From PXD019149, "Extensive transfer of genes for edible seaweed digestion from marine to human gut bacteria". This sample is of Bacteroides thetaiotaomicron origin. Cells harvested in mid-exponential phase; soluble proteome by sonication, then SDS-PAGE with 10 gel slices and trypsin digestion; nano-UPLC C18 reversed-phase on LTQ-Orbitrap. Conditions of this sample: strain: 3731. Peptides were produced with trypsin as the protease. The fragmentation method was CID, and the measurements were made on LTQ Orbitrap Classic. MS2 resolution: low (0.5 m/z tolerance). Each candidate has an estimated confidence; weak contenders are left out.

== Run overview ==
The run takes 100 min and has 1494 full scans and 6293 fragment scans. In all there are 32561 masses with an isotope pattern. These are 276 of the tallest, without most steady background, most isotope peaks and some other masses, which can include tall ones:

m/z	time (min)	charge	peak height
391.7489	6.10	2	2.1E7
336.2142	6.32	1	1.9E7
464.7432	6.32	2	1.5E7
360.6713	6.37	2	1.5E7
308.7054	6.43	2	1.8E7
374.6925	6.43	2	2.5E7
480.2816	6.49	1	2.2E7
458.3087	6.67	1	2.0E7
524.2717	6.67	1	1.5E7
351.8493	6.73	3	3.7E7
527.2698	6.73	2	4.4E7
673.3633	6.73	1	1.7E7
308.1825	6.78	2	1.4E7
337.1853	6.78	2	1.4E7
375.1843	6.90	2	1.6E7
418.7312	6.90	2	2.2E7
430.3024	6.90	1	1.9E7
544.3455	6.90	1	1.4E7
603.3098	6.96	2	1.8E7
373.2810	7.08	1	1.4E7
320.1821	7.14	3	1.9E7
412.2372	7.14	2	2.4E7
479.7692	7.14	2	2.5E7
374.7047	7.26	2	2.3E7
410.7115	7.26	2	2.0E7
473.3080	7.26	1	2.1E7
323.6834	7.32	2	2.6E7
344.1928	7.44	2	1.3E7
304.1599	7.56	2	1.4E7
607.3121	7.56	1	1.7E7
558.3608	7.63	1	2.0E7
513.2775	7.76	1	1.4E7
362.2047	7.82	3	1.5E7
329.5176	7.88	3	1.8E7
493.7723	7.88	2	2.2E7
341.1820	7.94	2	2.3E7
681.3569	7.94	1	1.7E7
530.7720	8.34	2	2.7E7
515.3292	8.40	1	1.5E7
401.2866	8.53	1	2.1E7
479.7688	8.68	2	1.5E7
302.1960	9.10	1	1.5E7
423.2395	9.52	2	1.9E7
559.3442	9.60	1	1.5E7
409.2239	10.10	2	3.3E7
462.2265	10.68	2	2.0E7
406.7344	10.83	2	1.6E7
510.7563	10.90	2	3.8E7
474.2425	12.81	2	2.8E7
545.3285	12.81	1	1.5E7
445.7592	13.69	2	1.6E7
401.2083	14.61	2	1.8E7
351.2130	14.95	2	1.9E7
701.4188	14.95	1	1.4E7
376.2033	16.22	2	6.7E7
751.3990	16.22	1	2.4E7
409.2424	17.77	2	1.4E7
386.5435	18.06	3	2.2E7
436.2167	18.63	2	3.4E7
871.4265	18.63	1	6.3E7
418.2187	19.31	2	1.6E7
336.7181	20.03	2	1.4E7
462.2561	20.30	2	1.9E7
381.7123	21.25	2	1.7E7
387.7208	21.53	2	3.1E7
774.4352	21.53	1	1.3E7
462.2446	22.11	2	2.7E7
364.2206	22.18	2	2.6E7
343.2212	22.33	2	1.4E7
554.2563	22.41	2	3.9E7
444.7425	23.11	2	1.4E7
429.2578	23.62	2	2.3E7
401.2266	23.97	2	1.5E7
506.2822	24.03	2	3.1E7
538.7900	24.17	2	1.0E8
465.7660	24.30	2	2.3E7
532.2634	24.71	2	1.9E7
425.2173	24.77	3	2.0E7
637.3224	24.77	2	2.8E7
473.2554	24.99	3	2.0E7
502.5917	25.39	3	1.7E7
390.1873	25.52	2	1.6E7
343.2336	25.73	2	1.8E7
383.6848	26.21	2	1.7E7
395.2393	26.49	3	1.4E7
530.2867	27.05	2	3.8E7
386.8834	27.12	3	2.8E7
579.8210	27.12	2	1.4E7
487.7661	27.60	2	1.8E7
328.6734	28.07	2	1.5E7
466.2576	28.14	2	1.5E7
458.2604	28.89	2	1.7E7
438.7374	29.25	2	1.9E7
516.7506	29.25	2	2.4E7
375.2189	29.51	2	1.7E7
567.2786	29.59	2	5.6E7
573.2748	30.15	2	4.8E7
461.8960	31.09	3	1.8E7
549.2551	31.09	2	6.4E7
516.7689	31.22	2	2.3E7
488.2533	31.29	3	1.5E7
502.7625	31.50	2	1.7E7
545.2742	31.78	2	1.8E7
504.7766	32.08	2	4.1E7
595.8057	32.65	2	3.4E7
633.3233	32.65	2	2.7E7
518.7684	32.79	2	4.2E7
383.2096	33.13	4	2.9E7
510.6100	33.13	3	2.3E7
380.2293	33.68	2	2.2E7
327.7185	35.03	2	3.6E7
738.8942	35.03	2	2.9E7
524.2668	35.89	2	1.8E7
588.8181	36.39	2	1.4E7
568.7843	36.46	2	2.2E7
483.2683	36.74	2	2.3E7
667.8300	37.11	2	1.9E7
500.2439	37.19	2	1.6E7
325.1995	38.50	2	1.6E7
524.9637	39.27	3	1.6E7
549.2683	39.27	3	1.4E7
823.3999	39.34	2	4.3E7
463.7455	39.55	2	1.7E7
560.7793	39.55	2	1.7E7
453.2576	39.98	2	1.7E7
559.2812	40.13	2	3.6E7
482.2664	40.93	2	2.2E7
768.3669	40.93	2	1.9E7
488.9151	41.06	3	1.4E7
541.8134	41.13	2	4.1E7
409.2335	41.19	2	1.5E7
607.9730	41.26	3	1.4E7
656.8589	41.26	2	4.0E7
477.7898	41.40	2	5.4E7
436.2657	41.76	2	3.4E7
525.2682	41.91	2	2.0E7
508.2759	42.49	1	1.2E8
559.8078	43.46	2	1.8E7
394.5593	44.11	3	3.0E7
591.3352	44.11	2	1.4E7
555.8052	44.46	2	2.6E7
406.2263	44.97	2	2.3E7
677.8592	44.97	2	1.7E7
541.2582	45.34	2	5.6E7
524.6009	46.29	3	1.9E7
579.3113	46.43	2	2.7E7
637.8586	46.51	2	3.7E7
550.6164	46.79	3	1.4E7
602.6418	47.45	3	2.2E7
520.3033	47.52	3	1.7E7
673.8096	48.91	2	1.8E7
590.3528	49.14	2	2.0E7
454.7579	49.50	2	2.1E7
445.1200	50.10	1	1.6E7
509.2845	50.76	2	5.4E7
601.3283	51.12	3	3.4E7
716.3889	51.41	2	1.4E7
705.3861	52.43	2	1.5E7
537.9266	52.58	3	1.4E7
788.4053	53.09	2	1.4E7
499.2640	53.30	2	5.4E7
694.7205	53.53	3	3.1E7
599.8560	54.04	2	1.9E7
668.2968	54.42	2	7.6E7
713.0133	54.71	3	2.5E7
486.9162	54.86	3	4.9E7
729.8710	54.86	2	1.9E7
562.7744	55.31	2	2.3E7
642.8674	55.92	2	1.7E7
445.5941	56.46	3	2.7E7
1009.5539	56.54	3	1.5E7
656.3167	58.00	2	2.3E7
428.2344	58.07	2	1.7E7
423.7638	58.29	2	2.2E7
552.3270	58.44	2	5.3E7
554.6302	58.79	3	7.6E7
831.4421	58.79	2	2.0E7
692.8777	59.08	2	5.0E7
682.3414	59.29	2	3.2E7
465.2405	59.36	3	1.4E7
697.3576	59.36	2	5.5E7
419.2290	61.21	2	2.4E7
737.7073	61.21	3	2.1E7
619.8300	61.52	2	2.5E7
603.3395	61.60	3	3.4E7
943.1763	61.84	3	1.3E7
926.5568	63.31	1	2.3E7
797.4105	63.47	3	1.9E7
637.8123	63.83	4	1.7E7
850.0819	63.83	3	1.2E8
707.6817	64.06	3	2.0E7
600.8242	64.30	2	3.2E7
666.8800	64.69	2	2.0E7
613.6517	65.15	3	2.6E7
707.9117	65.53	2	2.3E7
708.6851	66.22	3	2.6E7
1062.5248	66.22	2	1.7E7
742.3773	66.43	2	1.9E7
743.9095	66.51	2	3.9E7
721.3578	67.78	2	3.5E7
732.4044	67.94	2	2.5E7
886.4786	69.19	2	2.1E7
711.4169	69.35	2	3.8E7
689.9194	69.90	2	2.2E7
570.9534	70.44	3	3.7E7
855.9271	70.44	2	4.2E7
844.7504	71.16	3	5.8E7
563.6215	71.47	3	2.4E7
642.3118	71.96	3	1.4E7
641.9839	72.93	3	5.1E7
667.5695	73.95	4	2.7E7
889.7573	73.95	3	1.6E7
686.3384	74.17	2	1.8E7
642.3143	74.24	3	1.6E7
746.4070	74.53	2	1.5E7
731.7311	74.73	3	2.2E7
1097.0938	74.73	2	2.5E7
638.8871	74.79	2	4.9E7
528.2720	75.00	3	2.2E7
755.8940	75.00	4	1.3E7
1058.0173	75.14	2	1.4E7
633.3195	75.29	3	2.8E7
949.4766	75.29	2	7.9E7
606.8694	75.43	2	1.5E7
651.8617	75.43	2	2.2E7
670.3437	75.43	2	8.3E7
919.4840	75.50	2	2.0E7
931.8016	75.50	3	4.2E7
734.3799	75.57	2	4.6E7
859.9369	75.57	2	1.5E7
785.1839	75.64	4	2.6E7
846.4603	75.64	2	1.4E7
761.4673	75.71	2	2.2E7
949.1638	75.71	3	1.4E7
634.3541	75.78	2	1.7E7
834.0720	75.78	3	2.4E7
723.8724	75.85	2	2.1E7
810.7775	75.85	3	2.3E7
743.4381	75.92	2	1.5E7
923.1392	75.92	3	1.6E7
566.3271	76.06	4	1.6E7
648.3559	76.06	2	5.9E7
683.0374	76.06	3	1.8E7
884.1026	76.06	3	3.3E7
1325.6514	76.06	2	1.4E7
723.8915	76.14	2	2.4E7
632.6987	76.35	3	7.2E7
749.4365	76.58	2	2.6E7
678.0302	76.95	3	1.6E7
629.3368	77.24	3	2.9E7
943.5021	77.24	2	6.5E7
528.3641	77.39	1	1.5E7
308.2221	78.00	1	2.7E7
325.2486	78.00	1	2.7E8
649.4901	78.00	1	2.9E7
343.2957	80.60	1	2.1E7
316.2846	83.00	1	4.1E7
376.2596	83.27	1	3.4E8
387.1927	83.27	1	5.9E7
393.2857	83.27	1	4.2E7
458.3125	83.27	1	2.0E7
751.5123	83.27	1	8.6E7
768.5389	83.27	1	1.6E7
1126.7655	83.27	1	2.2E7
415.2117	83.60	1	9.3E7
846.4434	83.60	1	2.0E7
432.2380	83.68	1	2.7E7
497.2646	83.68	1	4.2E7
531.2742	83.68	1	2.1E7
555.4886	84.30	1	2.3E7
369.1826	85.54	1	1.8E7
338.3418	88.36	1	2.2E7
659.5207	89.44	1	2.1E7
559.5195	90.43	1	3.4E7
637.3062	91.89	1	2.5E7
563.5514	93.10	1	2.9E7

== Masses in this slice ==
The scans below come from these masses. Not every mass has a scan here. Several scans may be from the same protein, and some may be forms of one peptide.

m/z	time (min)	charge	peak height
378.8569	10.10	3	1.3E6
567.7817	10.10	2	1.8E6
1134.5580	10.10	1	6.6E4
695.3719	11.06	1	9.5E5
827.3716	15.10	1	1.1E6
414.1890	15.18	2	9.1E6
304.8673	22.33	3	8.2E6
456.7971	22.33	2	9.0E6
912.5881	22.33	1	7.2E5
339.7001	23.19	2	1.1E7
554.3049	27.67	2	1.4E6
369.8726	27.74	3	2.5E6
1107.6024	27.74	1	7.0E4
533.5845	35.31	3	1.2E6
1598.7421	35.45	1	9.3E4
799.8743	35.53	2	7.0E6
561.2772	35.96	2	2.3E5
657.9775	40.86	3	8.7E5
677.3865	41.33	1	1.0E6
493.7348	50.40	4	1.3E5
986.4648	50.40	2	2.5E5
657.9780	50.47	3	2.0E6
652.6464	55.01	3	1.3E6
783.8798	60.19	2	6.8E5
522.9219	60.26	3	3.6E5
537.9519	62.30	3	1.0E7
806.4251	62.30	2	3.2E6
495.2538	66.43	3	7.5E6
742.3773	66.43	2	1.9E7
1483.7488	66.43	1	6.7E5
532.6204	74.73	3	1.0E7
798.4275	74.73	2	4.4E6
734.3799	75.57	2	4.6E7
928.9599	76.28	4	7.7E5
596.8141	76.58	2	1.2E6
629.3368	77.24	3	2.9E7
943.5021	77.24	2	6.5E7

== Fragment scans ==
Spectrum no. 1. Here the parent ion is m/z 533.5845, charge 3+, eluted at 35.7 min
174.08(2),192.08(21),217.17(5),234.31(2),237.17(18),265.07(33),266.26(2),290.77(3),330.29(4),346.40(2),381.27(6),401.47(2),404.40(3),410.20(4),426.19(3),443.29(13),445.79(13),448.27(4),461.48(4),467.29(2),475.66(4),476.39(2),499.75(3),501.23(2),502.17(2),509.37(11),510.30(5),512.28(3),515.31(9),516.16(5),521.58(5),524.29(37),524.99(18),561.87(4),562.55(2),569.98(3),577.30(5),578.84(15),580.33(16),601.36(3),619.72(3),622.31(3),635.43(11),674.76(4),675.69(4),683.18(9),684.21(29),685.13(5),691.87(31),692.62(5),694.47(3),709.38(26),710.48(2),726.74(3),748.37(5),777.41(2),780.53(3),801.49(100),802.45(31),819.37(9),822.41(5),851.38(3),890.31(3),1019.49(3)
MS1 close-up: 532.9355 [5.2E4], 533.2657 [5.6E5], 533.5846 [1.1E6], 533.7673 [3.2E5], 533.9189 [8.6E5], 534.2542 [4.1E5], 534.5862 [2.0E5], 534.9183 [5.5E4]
Peptide candidates:
- SELISAM[+15.9949]AAEAQM[+15.9949]SK (0.99)
Fragment assignments: 234.31: y2+, 381.27: y3+, 509.37: y4+, 580.33: y5+, 709.38: y6+, 780.53: y7+, 851.38: y8+, 499.75: y9++, 578.84: y11++, 635.43: y12++, 691.87: y13++, 330.29: b3+, 443.29: b4+, 601.36: b6+, 748.37: b7+, 819.37: b8+, 445.79: b9++, 1019.49: b10+, 512.28: b5-H2O+, 801.49: b8-H2O+, 683.18: b13++ or y13-H2O++, 710.48: y6+ M+1, 802.45: b8-H2O+ M+1

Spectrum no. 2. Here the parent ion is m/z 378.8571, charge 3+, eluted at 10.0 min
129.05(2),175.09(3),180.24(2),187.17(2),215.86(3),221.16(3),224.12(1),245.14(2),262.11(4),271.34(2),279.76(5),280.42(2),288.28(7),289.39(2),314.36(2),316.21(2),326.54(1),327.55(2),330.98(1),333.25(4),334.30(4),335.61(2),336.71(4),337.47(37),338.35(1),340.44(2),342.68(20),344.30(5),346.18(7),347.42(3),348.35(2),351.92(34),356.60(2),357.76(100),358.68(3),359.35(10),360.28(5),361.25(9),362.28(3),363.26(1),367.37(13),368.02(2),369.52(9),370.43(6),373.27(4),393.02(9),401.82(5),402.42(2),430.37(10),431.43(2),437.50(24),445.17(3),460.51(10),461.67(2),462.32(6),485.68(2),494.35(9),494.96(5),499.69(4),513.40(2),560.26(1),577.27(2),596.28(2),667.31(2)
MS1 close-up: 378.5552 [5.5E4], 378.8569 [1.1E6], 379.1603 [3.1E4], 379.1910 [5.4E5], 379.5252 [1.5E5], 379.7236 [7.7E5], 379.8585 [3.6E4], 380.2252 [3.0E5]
Peptide candidates:
- M[+15.9949]NAEDKAALR (0.99)
Fragment assignments: 288.28: y2+, 359.35: y3+, 430.37: y4+, 279.76: y5++, 337.47: y6++, 401.82: y7++, 437.50: y8++, 494.35: y9++, 262.11: b2+, 333.25: b3+, 462.32: b4+, 577.27: b5+, 393.02: y7-H2O++, 431.43: y4+ M+1

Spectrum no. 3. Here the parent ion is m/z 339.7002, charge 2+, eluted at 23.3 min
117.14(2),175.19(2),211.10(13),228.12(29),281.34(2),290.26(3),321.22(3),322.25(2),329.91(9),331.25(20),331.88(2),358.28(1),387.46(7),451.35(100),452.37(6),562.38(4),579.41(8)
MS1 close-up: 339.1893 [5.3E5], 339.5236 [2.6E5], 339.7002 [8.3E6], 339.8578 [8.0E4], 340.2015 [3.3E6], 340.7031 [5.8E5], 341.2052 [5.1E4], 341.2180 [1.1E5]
Peptide candidates: unassigned

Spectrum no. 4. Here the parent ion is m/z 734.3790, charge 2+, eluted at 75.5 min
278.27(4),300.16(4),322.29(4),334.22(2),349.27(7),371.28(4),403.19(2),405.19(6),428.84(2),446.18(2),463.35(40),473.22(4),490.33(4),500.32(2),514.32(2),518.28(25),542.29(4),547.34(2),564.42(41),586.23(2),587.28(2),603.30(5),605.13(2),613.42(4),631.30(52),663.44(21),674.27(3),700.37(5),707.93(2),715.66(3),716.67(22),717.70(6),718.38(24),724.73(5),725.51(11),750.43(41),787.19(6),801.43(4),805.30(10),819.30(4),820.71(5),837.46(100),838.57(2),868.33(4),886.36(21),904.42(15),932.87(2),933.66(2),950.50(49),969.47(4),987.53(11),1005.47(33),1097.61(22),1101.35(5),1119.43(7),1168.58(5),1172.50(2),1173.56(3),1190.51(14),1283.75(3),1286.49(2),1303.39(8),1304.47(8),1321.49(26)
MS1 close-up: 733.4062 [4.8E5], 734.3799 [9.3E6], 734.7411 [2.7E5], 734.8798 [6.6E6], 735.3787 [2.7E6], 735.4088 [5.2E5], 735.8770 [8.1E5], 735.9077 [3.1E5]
Peptide candidates:
- ALDAFISSVTNAMK (0.99)
Fragment assignments: 278.27: y2+, 349.27: y3+, 463.35: y4+, 564.42: y5+, 663.44: y6+, 750.43: y7+, 837.46: y8+, 950.50: y9+, 1097.61: y10+, 1168.58: y11+, 1283.75: y12+, 300.16: b3+, 371.28: b4+, 518.28: b5+, 631.30: b6+, 718.38: b7+, 805.30: b8+, 904.42: b9+, 1005.47: b10+, 1119.43: b11+, 1190.51: b12+, 1321.49: b13+, 446.18: y4-NH3+, 819.30: y8-H2O+, 500.32: b5-H2O+, 613.42: b6-H2O+, 700.37: b7-H2O+, 886.36: b9-H2O+, 987.53: b10-H2O+, 1173.56: b12-NH3+, 490.33: a5+, 603.30: a6+, 725.51: prec-H2O++, 838.57: y8+ M+1

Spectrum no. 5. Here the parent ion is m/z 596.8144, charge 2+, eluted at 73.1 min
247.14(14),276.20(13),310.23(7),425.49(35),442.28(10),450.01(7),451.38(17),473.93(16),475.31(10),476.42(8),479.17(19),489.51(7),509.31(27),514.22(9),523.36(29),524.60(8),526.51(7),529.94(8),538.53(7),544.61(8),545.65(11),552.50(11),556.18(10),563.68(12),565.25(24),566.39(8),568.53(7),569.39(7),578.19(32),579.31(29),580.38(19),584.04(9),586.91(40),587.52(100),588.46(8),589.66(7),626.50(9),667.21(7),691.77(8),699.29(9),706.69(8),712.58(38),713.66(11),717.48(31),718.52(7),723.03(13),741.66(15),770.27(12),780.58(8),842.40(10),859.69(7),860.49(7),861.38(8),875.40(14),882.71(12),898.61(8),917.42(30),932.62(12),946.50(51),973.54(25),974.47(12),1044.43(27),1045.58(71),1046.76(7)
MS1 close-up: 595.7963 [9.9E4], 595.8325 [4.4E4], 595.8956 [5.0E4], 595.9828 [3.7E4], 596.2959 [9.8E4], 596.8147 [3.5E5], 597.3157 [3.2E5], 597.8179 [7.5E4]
Peptide candidates:
- FKAGAELSAAVE (0.99)
Fragment assignments: 247.14: y2+, 917.42: y10+, 1045.58: y11+, 276.20: b2+, 475.31: b5+, 717.48: b7+, 875.40: b9+, 946.50: b10+, 473.93: b10++, 523.36: y11++ or b11++, 587.52: prec-H2O++, 1046.76: y11+ M+1

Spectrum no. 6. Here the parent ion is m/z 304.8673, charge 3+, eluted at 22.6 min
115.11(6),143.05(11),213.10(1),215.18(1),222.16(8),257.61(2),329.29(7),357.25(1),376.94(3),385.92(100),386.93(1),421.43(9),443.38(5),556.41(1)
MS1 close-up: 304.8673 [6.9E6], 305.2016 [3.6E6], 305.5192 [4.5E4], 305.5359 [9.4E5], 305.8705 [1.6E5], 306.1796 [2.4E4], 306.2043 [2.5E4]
Peptide candidates:
- AAITIPAKK (0.99)
Fragment assignments: 443.38: y4+, 222.16: y4++, 556.41: y5+, 385.92: y7++, 257.61: y7+++, 421.43: y8++, 143.05: b2+, 357.25: b4+, 376.94: y7-H2O++, 115.11: a2+

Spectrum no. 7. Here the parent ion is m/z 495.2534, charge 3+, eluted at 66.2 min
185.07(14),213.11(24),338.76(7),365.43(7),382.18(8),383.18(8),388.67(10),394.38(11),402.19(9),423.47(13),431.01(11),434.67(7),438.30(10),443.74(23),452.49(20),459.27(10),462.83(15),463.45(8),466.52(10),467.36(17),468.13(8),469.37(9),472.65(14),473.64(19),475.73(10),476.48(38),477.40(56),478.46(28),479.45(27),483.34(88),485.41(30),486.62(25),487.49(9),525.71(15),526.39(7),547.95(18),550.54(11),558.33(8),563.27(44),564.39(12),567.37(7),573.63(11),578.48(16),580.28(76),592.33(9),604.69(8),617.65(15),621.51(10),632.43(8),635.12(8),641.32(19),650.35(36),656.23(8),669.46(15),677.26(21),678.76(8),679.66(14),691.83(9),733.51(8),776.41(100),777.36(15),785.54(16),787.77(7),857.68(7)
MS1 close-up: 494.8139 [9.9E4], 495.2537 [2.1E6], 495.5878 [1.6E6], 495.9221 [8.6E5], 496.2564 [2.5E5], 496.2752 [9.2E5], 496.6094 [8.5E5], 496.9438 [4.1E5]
Peptide candidates:
- ALDAFISSVTNAM[+15.9949]K (0.98)
Fragment assignments: 365.43: y3+, 580.28: y5+, 650.35: y12++, 185.07: b2+, 669.46: b13++, 563.27: y5-NH3+, 394.38: b8-H2O++, 564.39: y5-NH3+ M+1

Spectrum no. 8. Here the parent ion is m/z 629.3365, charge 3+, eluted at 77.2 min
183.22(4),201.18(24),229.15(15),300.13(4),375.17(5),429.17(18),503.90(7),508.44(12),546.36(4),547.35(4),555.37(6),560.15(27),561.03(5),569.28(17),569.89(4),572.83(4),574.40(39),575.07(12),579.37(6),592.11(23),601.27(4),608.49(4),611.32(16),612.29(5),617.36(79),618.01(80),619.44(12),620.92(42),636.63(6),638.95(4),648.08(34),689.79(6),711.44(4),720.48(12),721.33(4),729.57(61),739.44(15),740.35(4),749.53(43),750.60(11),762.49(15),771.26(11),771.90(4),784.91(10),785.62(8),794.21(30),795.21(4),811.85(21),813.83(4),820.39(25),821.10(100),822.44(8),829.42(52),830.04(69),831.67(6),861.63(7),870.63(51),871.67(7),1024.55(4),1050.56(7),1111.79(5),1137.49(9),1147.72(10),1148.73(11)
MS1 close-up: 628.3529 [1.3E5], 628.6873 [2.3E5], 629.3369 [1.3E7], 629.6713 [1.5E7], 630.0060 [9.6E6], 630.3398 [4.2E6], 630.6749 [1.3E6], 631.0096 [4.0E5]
Peptide candidates:
- DLAEYFPSTILQYVVK (0.99)
Fragment assignments: 508.44: y4+, 749.53: y6+, 1050.56: y9+, 1147.72: y10+, 574.40: y10++, 648.08: y11++, 729.57: y12++, 794.21: y13++, 829.42: y14++, 229.15: b2+, 300.13: b3+, 429.17: b4+, 592.11: b5+, 739.44: b6+, 1024.55: b9+, 1137.49: b10+, 569.28: b10++, 689.79: b12++, 771.26: b13++, 821.10: b14++, 870.63: b15++, 619.44: y5-NH3+, 638.95: y11-H2O++, 720.48: y12-H2O++, 503.90: b9-H2O++, 762.49: b13-H2O++, 811.85: b14-H2O++, 861.63: b15-H2O++, 201.18: a2+, 740.35: b6+ M+1, 750.60: y6+ M+1

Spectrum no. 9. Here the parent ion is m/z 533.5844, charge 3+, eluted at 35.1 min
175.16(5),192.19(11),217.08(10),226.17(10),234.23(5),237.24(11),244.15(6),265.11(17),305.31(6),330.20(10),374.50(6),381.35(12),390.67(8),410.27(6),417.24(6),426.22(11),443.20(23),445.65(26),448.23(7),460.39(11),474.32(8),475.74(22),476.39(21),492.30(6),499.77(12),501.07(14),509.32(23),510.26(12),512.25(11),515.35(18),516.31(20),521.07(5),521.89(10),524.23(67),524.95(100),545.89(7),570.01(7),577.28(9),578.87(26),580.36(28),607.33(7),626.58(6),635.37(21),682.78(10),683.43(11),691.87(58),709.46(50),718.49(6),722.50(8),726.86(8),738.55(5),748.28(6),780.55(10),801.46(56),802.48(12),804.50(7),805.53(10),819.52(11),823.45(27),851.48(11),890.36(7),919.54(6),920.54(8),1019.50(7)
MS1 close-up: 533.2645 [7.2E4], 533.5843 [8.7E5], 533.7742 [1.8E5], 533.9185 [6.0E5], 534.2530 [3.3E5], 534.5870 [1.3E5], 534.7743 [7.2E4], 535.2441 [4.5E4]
Same precursor as scan 1. Recurring here: scan 1's y5+, y6+, y7+, y8+, y9++, y11++, y12++ and y13++.
Peptide candidates:
- SELISAM[+15.9949]AAEAQM[+15.9949]SK (0.99)
Fragment assignments: 234.23: y2+, 381.35: y3+, 509.32: y4+, 580.36: y5+, 709.46: y6+, 780.55: y7+, 390.67: y7++, 851.48: y8+, 426.22: y8++, 499.77: y9++, 578.87: y11++, 635.37: y12++, 691.87: y13++, 217.08: b2+, 330.20: b3+, 443.20: b4+, 748.28: b7+, 819.52: b8+, 410.27: b8++, 890.36: b9+, 445.65: b9++, 1019.50: b10+, 545.89: b11++, 726.86: b14++, 492.30: y4-NH3+, 417.24: y8-H2O++, 570.01: y11-H2O++, 512.25: b5-H2O+, 801.46: b8-H2O+, 802.48: b8-H2O+ M+1

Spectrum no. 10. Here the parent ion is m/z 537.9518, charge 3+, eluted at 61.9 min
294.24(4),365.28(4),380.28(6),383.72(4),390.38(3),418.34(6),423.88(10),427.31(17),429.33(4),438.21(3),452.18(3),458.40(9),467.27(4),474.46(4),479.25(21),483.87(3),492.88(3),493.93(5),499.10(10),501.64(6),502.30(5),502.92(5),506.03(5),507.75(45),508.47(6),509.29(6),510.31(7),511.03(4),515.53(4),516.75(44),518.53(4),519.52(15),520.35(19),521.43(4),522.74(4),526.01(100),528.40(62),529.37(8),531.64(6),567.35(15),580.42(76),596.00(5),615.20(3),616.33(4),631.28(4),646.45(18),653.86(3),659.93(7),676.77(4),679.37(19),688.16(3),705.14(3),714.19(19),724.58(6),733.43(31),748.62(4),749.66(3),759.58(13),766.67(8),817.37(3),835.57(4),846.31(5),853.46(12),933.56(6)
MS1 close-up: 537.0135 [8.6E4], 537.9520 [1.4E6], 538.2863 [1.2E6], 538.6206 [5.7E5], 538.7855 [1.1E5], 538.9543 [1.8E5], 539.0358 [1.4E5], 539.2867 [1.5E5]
Compared with scan 7, this peptide measures about 128.10 Da heavier. The peaks in common include that scan's y3+ and y5+. Moved by the same mass, divided by the ion's charge: scan 7's b13++ to 733.43 (b14++ here).
Peptide candidates:
- KALDAFISSVTNAM[+15.9949]K (0.99)
Fragment assignments: 294.24: y2+, 365.28: y3+, 479.25: y4+, 580.42: y5+, 679.37: y6+, 383.72: y7++, 853.46: y8+, 427.31: y8++, 483.87: y9++, 646.45: b6+, 759.58: b7+, 380.28: b7++, 423.88: b8++, 933.56: b9+, 467.27: b9++, 516.75: b10++, 567.35: b11++, 659.93: b13++, 733.43: b14++, 458.40: b9-H2O++, 507.75: b10-H2O++

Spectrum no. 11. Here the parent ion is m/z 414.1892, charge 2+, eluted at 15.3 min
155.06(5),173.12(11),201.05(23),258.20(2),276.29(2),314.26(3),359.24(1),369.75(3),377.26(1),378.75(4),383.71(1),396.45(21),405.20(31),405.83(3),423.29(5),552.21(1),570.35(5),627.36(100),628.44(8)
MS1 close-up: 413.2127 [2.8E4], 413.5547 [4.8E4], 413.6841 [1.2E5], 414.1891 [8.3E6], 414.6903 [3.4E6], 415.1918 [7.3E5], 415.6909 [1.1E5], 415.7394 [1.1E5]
Peptide candidates:
- AEGFM[+15.9949]TR (0.99)
Fragment assignments: 276.29: y2+, 423.29: y3+, 570.35: y4+, 627.36: y5+, 314.26: y5++, 378.75: y6++, 201.05: b2+, 369.75: y6-H2O++, 173.12: a2+, 628.44: y5+ M+1

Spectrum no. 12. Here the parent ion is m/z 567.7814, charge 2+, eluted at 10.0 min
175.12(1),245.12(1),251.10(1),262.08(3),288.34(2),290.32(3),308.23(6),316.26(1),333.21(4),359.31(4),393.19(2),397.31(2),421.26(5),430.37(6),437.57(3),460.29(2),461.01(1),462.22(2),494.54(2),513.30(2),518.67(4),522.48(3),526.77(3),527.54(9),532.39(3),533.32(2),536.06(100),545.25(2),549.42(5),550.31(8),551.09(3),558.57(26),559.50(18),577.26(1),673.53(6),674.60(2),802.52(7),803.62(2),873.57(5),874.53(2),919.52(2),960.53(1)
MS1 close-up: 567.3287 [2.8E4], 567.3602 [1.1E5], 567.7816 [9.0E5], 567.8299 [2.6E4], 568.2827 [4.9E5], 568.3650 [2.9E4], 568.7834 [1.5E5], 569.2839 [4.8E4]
Same neutral mass as scan 2, at another charge and at about the same time. The peaks in common include that scan's b2+, b3+, b5+, y3+, y4+ and y8++.
Peptide candidates:
- M[+15.9949]NAEDKAALR (0.99)
Fragment assignments: 359.31: y3+, 430.37: y4+, 558.57: y5+, 673.53: y6+, 802.52: y7+, 873.57: y8+, 437.57: y8++, 262.08: b2+, 333.21: b3+, 577.26: b5+, 960.53: b9+, 674.60: y6+ M+1, 803.62: y7+ M+1, 874.53: y8+ M+1

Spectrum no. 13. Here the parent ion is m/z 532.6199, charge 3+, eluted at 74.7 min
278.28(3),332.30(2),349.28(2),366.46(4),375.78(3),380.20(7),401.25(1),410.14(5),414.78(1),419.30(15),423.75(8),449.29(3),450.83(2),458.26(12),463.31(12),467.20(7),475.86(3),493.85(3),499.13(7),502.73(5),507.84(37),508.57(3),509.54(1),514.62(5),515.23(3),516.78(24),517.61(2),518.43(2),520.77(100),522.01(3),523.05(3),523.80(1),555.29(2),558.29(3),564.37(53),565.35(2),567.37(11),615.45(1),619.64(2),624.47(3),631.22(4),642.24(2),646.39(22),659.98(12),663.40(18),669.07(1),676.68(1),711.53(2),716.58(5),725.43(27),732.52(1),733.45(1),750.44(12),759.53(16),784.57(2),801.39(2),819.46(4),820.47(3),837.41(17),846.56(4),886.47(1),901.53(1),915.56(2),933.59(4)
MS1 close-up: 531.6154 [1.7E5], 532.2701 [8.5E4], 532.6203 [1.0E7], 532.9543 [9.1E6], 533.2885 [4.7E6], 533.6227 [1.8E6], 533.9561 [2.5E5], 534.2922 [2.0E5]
Compared with scan 10, the neutral mass is about 16.00 Da lighter. The peaks in common include scan 10's b6+, b7+, b7++, b8++, b9+, b10++, b11++ and b13++. Moved by the same mass, divided by the ion's charge: scan 10's y2+ to 278.28, y4+ to 463.31, y5+ to 564.37, y6+ to 663.40, y7++ to 375.78.
Peptide candidates:
- KALDAFISSVTNAMK (0.99)
Fragment assignments: 278.28: y2+, 463.31: y4+, 564.37: y5+, 663.40: y6+, 750.44: y7+, 375.78: y7++, 837.41: y8+, 419.30: y8++, 475.86: y9++, 646.39: b6+, 759.53: b7+, 380.20: b7++, 846.56: b8+, 423.75: b8++, 933.59: b9+, 516.78: b10++, 567.37: b11++, 624.47: b12++, 659.98: b13++, 819.46: y8-H2O+, 915.56: b9-H2O+, 458.26: b9-H2O++, 507.84: b10-H2O++, 725.43: b14++ or y14-H2O++, 565.35: y5+ M+1

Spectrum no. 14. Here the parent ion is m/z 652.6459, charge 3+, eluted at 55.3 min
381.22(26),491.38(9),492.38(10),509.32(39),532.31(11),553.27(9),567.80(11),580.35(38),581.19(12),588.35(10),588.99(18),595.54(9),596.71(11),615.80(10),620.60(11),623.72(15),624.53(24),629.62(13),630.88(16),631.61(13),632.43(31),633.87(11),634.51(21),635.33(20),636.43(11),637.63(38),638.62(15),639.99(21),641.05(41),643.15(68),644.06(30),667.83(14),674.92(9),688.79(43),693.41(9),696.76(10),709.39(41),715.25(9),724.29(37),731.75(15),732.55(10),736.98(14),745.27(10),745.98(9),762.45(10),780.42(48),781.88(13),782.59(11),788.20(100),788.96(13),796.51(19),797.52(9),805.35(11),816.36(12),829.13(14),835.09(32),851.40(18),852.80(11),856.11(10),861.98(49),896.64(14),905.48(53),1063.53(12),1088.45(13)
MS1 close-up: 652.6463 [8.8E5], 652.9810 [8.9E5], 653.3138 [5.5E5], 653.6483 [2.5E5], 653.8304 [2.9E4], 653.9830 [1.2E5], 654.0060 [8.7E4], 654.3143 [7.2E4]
Relative to scan 1, the neutral mass is about 357.18 Da heavier. Shared peaks include scan 1's y3+, y4+, y5+, y6+, y7+ and y8+. Shifted by that mass, divided by the ion's charge: scan 1's b9++ to 624.53 (b12++ here).
Peptide candidates:
- MNKSELISAMAAEAQM[+15.9949]SK (0.99)
Fragment assignments: 381.22: y3+, 509.32: y4+, 580.35: y5+, 709.39: y6+, 780.42: y7+, 851.40: y8+, 856.11: y16++, 553.27: b10++, 588.99: b11++, 624.53: b12++, 688.79: b13++, 724.29: b14++, 788.20: b15++, 861.98: b16++, 905.48: b17++, 762.45: y7-H2O+, 896.64: b17-H2O++, 581.19: y5+ M+1

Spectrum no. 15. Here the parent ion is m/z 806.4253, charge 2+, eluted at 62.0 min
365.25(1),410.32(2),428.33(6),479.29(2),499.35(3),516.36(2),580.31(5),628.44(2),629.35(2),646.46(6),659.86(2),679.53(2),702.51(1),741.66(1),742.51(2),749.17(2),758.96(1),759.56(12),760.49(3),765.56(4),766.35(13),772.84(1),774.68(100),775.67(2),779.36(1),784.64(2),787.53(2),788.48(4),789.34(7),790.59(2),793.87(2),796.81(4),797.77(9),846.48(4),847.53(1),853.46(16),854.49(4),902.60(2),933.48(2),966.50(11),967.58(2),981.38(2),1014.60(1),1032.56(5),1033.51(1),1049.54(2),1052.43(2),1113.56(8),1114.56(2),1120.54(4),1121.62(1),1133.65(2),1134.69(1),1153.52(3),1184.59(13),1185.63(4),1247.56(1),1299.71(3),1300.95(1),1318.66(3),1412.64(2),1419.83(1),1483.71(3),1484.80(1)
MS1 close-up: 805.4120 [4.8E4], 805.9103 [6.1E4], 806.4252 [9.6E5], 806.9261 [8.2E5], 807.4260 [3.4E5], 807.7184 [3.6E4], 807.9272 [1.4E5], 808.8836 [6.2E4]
Same neutral mass as scan 10, at another charge and at about the same time. The peaks in common include that scan's b6+, b7+, b9+, y3+, y4+, y5+, y6+ and y8+.
Peptide candidates:
- KALDAFISSVTNAM[+15.9949]K (0.99)
Fragment assignments: 365.25: y3+, 479.29: y4+, 580.31: y5+, 679.53: y6+, 766.35: y7+, 853.46: y8+, 966.50: y9+, 1113.56: y10+, 1184.59: y11+, 1299.71: y12+, 1483.71: y14+, 428.33: b4+, 499.35: b5+, 646.46: b6+, 759.56: b7+, 846.48: b8+, 933.48: b9+, 1032.56: b10+, 1133.65: b11+, 1318.66: b13+, 410.32: b4-H2O+, 797.77: prec-H2O++, 760.49: b7+ M+1, 847.53: b8+ M+1, 854.49: y8+ M+1, 967.58: y9+ M+1, 1033.51: b10+ M+1, 1114.56: y10+ M+1, 1134.69: b11+ M+1, 1185.63: y11+ M+1, 1484.80: y14+ M+1

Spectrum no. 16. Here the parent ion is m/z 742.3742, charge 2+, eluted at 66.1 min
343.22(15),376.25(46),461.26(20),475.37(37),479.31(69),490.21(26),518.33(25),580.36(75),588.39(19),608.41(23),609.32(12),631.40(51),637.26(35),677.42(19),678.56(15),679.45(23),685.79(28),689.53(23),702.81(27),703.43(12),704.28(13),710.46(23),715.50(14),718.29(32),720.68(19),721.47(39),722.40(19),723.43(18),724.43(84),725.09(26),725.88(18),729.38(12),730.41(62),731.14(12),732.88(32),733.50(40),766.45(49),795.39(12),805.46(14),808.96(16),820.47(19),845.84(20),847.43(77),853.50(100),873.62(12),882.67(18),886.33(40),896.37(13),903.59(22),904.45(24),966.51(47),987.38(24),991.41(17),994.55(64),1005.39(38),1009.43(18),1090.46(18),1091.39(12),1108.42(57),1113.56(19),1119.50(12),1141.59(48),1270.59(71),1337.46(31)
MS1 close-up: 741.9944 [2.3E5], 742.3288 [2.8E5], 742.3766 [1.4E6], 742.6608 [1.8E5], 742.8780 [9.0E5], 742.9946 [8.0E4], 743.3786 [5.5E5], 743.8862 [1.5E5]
Against scan 4, this peptide measures about 15.99 Da heavier. Recurring here: scan 4's b5+, b6+, b7+, b8+, b9+ and b11+. Moved by the same mass: scan 4's y4+ to 479.31, y5+ to 580.36, y6+ to 679.45, y7+ to 766.45, y8+ to 853.50.
Peptide candidates:
- ALDAFISSVTNAM[+15.9949]K (0.98)
Fragment assignments: 479.31: y4+, 580.36: y5+, 679.45: y6+, 766.45: y7+, 853.50: y8+, 966.51: y9+, 1113.56: y10+, 518.33: b5+, 631.40: b6+, 718.29: b7+, 805.46: b8+, 904.45: b9+, 1119.50: b11+, 461.26: y4-H2O+, 343.22: a4+, 490.21: a5+, 733.50: prec-H2O++

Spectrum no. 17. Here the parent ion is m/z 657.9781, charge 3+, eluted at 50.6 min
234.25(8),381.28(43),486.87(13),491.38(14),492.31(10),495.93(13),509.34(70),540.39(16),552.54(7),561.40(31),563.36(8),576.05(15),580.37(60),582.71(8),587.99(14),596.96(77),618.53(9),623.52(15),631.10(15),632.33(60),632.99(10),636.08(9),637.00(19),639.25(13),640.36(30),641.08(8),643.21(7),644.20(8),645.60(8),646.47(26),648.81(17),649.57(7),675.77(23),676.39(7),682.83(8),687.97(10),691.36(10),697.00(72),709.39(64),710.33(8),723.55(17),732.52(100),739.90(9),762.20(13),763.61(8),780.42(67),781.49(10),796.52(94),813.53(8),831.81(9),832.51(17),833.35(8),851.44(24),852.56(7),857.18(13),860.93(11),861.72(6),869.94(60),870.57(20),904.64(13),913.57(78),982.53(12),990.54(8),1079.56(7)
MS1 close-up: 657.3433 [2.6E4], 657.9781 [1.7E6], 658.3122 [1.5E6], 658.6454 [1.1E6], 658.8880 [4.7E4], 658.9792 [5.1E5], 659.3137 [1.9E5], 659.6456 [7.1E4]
Compared with scan 14, the neutral mass is about 16.00 Da heavier. The peaks in common include that scan's y3+, y4+, y5+, y6+, y7+ and y8+. Shifted by that mass, divided by the ion's charge: scan 14's b10++ to 561.40, b11++ to 596.96, b12++ to 632.33, b13++ to 697.00, b14++ to 732.52.
Peptide candidates:
- M[+15.9949]NKSELISAMAAEAQM[+15.9949]SK (0.99)
Fragment assignments: 234.25: y2+, 381.28: y3+, 509.34: y4+, 580.37: y5+, 709.39: y6+, 780.42: y7+, 851.44: y8+, 982.53: y9+, 832.51: b7+, 990.54: b9+, 495.93: b9++, 561.40: b10++, 596.96: b11++, 632.33: b12++, 697.00: b13++, 732.52: b14++, 796.52: b15++, 869.94: b16++, 563.36: y5-NH3+, 618.53: y12-H2O++, 486.87: b9-H2O++, 552.54: b10-H2O++, 587.99: b11-H2O++, 623.52: b12-H2O++, 687.97: b13-H2O++, 723.55: b14-H2O++, 860.93: b16-H2O++, 710.33: y6+ M+1, 781.49: y7+ M+1, 833.35: b7+ M+1, 852.56: y8+ M+1

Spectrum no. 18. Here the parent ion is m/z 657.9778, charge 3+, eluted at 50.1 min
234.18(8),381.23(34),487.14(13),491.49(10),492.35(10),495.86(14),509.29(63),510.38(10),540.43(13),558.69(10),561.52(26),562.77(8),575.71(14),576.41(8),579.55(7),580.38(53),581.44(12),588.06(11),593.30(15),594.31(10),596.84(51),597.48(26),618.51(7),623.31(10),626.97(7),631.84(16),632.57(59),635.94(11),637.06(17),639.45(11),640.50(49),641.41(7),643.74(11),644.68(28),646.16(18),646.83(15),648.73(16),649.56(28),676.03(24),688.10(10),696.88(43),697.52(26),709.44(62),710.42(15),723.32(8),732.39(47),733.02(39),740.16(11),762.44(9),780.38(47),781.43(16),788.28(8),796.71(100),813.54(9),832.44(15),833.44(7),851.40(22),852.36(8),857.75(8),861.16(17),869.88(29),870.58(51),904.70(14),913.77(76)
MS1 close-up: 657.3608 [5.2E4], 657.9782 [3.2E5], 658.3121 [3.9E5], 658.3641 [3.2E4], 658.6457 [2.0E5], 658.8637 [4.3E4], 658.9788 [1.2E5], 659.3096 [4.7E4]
Same precursor as scan 17 and at about the same time. Shared peaks include that scan's b15++, b16++, y3+, y4+, y5+, y6+, y7+ and y8+.
Peptide candidates:
- M[+15.9949]NKSELISAMAAEAQM[+15.9949]SK (0.98)
Fragment assignments: 381.23: y3+, 509.29: y4+, 580.38: y5+, 709.44: y6+, 780.38: y7+, 851.40: y8+, 832.44: b7+, 495.86: b9++, 561.52: b10++, 596.84: b11++, 632.57: b12++, 696.88: b13++, 732.39: b14++, 796.71: b15++, 869.88: b16++, 913.77: b17++, 762.44: y7-H2O+, 618.51: y12-H2O++, 623.31: b12-H2O++, 723.32: b14-H2O++, 510.38: y4+ M+1, 581.44: y5+ M+1, 710.42: y6+ M+1, 781.43: y7+ M+1, 852.36: y8+ M+1

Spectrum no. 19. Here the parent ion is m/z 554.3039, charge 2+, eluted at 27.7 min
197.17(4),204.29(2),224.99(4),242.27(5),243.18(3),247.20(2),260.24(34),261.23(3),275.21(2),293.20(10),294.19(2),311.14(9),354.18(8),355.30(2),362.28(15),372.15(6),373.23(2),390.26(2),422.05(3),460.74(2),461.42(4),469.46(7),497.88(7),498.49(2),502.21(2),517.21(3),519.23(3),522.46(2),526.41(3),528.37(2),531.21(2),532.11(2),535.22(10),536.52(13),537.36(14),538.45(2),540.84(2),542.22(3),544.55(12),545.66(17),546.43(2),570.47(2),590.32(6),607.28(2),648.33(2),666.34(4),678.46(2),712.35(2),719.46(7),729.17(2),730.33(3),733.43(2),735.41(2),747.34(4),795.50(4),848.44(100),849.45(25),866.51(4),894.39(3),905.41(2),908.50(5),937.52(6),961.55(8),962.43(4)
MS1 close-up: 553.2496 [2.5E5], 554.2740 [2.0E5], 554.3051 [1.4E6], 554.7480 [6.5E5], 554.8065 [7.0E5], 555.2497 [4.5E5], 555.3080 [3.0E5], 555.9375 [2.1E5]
Peptide candidates:
- LGAAEKYDIK (0.99)
Fragment assignments: 260.24: y2+, 666.34: y5+, 795.50: y6+, 866.51: y7+, 937.52: y8+, 497.88: y9++, 733.43: b7+, 848.44: b8+, 961.55: b9+, 648.33: y5-H2O+, 545.66: prec-H2O++, 962.43: b9+ M+1

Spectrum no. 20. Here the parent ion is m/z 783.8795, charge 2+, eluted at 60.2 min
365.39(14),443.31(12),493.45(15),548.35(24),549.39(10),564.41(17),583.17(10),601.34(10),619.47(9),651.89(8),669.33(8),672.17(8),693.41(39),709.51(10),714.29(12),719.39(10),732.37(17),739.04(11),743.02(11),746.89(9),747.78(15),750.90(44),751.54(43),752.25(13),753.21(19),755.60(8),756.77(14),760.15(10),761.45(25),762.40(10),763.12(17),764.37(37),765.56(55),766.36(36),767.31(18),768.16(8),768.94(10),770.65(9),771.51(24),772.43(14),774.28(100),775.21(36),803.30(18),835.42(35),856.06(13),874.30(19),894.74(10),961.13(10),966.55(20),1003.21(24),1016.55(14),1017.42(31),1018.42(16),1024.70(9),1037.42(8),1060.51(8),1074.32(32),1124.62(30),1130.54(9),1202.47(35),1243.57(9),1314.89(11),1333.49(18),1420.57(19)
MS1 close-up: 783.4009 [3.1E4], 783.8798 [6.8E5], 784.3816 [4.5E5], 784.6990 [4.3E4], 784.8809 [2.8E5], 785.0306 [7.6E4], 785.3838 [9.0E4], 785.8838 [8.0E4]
Against scan 1, this peptide measures about 31.99 Da lighter. Recurring here: that scan's b4+ and b6+. Moved by the same mass, divided by the ion's charge: that scan's y12++ to 619.47.
Peptide candidates:
- SELISAMAAEAQMSK (0.99)
Fragment assignments: 564.41: y5+, 693.41: y6+, 764.37: y7+, 835.42: y8+, 966.55: y9+, 1037.42: y10+, 1124.62: y11+, 619.47: y12++, 443.31: b4+, 601.34: b6+, 732.37: b7+, 803.30: b8+, 874.30: b9+, 1003.21: b10+, 1074.32: b11+, 1202.47: b12+, 1333.49: b13+, 1420.57: b14+, 583.17: b6-H2O+, 714.29: b7-H2O+

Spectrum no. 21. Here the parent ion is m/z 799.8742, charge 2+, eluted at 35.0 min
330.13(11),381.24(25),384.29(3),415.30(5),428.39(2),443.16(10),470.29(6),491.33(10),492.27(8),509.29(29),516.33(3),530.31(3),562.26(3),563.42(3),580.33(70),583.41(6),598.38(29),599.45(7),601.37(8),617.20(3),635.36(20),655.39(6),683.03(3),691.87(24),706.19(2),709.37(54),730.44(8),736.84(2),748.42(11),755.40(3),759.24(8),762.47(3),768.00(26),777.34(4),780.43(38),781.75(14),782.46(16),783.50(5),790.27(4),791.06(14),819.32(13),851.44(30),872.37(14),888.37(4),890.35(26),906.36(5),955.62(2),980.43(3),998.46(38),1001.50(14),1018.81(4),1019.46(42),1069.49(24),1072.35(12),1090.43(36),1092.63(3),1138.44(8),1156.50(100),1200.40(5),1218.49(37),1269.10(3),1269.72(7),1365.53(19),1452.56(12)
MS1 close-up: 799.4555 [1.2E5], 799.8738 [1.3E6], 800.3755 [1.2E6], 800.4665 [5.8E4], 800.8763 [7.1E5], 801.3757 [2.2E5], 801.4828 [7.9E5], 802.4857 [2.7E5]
The same neutral mass as scan 1, at another charge. The peaks in common include that scan's y3+, y4+, y5+, y6+, y7+, y8+, y12++ and y13++.
Peptide candidates:
- SELISAM[+15.9949]AAEAQM[+15.9949]SK (0.99)
Fragment assignments: 381.24: y3+, 509.29: y4+, 580.33: y5+, 709.37: y6+, 780.43: y7+, 851.44: y8+, 998.46: y9+, 1069.49: y10+, 1156.50: y11+, 1269.72: y12+, 635.36: y12++, 691.87: y13++, 330.13: b3+, 443.16: b4+, 530.31: b5+, 601.37: b6+, 748.42: b7+, 819.32: b8+, 890.35: b9+, 1019.46: b10+, 1090.43: b11+, 1218.49: b12+, 1365.53: b13+, 1452.56: b14+, 562.26: y5-H2O+, 762.47: y7-H2O+, 980.43: y9-H2O+, 1138.44: y11-H2O+, 583.41: b6-H2O+, 730.44: b7-H2O+, 872.37: b9-H2O+, 1001.50: b10-H2O+, 415.30: a4+, 791.06: prec-H2O++

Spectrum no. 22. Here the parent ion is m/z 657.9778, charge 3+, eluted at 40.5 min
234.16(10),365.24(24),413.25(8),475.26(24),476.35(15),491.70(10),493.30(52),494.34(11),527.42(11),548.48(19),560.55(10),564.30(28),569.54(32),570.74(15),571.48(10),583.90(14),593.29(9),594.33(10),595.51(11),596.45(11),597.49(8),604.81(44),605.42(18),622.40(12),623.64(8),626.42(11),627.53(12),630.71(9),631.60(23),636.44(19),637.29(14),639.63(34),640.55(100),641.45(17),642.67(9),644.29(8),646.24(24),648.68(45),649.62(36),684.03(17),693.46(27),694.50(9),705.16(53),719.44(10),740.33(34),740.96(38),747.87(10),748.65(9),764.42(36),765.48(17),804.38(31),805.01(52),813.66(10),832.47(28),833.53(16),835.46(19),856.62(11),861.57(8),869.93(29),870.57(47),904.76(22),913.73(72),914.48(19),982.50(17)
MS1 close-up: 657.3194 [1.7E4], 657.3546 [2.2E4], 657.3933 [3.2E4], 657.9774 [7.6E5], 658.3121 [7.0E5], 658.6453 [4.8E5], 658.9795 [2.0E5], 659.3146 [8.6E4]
Same precursor as scan 18, but 10 min earlier. A modification may sit on another residue here, which would move the fragments between the two sites. The peaks in common include scan 18's b7+, b16++ and b17++.
Peptide candidates:
- M[+15.9949]NKSELISAM[+15.9949]AAEAQMSK (0.99)
Fragment assignments: 234.16: y2+, 365.24: y3+, 493.30: y4+, 564.30: y5+, 693.46: y6+, 764.42: y7+, 835.46: y8+, 982.50: y9+, 491.70: y9++, 527.42: y10++, 627.53: y12++, 684.03: y13++, 719.44: b6+, 832.47: b7+, 569.54: b10++, 604.81: b11++, 640.55: b12++, 705.16: b13++, 740.33: b14++, 804.38: b15++, 869.93: b16++, 913.73: b17++, 475.26: y4-H2O+, 494.34: y4+ M+1, 694.50: y6+ M+1, 765.48: y7+ M+1, 833.53: b7+ M+1

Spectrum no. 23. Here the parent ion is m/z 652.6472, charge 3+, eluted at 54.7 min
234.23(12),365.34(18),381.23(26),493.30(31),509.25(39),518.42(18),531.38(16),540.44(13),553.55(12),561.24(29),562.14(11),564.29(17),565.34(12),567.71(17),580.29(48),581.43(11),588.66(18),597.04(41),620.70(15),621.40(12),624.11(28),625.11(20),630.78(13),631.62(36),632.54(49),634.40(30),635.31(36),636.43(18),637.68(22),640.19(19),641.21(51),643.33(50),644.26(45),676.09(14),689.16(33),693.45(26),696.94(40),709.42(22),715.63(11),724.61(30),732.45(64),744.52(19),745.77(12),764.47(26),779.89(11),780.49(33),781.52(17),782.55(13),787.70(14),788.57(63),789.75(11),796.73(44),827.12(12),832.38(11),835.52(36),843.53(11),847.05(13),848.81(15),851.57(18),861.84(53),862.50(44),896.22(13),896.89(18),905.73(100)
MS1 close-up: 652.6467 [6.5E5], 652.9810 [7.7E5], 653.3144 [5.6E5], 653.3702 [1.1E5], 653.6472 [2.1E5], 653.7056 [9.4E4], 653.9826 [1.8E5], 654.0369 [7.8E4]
Compared with scan 18, the neutral mass is about 15.99 Da lighter. Shared peaks include that scan's b7+, b11++, b12++, b13++, b14++ and b15++. Moved by the same mass, divided by the ion's charge: scan 18's b16++ to 861.84, b17++ to 905.73, y3+ to 365.34, y4+ to 493.30, y5+ to 564.29.
Peptide candidates:
- M[+15.9949]NKSELISAMAAEAQMSK (0.75)
- MNKSELISAM[+15.9949]AAEAQMSK (0.20)
Fragment assignments (best match): 234.23: y2+, 365.34: y3+, 493.30: y4+, 564.29: y5+, 693.45: y6+, 764.47: y7+, 835.52: y8+, 676.09: y13++, 832.38: b7+, 597.04: b11++, 632.54: b12++, 696.94: b13++, 732.45: b14++, 796.73: b15++, 861.84: b16++, 905.73: b17++

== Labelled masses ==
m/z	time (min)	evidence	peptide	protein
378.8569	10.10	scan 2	M[+15.9949]NAEDKAALR	rpsI
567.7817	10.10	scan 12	M[+15.9949]NAEDKAALR	rpsI
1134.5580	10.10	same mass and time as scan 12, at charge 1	M[+15.9949]NAEDKAALR	rpsI
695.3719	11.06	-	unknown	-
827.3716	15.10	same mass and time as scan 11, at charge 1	AEGFM[+15.9949]TR	rpsI
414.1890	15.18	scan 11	AEGFM[+15.9949]TR	rpsI
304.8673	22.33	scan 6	AAITIPAKK	hupB
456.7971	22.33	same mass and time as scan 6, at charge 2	AAITIPAKK	hupB
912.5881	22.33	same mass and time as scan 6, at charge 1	AAITIPAKK	hupB
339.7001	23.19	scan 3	unknown	-
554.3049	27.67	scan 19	LGAAEKYDIK	rpsI
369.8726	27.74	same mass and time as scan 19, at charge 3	LGAAEKYDIK	rpsI
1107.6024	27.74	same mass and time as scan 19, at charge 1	LGAAEKYDIK	rpsI
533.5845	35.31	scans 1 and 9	SELISAM[+15.9949]AAEAQM[+15.9949]SK	hupB
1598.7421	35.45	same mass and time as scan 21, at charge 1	SELISAM[+15.9949]AAEAQM[+15.9949]SK	hupB
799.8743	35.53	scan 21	SELISAM[+15.9949]AAEAQM[+15.9949]SK	hupB
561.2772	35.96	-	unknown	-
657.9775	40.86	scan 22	M[+15.9949]NKSELISAM[+15.9949]AAEAQMSK	hupB
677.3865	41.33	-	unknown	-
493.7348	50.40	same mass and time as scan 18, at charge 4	M[+15.9949]NKSELISAMAAEAQM[+15.9949]SK	hupB
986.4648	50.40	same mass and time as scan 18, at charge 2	M[+15.9949]NKSELISAMAAEAQM[+15.9949]SK	hupB
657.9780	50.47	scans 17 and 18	M[+15.9949]NKSELISAMAAEAQM[+15.9949]SK	hupB
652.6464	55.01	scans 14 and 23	MNKSELISAMAAEAQM[+15.9949]SK	hupB
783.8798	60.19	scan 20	SELISAMAAEAQMSK	hupB
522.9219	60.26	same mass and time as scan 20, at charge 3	SELISAMAAEAQMSK	hupB
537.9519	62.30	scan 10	KALDAFISSVTNAM[+15.9949]K	hupB
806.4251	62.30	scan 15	KALDAFISSVTNAM[+15.9949]K	hupB
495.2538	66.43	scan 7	ALDAFISSVTNAM[+15.9949]K	hupB
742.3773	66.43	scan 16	ALDAFISSVTNAM[+15.9949]K	hupB
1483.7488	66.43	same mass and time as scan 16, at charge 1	ALDAFISSVTNAM[+15.9949]K	hupB
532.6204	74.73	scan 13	KALDAFISSVTNAMK	hupB
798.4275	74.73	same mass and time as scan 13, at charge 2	KALDAFISSVTNAMK	hupB
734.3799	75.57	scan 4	ALDAFISSVTNAMK	hupB
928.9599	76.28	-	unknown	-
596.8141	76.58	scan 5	FKAGAELSAAVE	hupB
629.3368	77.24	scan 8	DLAEYFPSTILQYVVK	rpsI
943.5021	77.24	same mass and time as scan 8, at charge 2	DLAEYFPSTILQYVVK	rpsI

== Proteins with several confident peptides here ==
- Scans 1, 4, 5, 6, 7, 9, 10, 13, 14, 15, 16, 17, 18, 20, 21, 22 and 23: 6 peptides of DNA-binding protein HU-beta (hupB, A0A0P0EZV0). These scans cover residues 1-18, 23-37, 67-75 and 79-90 of its 90 residues.
- Scans 2, 8, 11, 12 and 19: 4 peptides of Small ribosomal subunit protein uS9 (rpsI, Q8A0Z5). These scans cover residues 32-47, 53-62 and 88-104 of its 128 residues.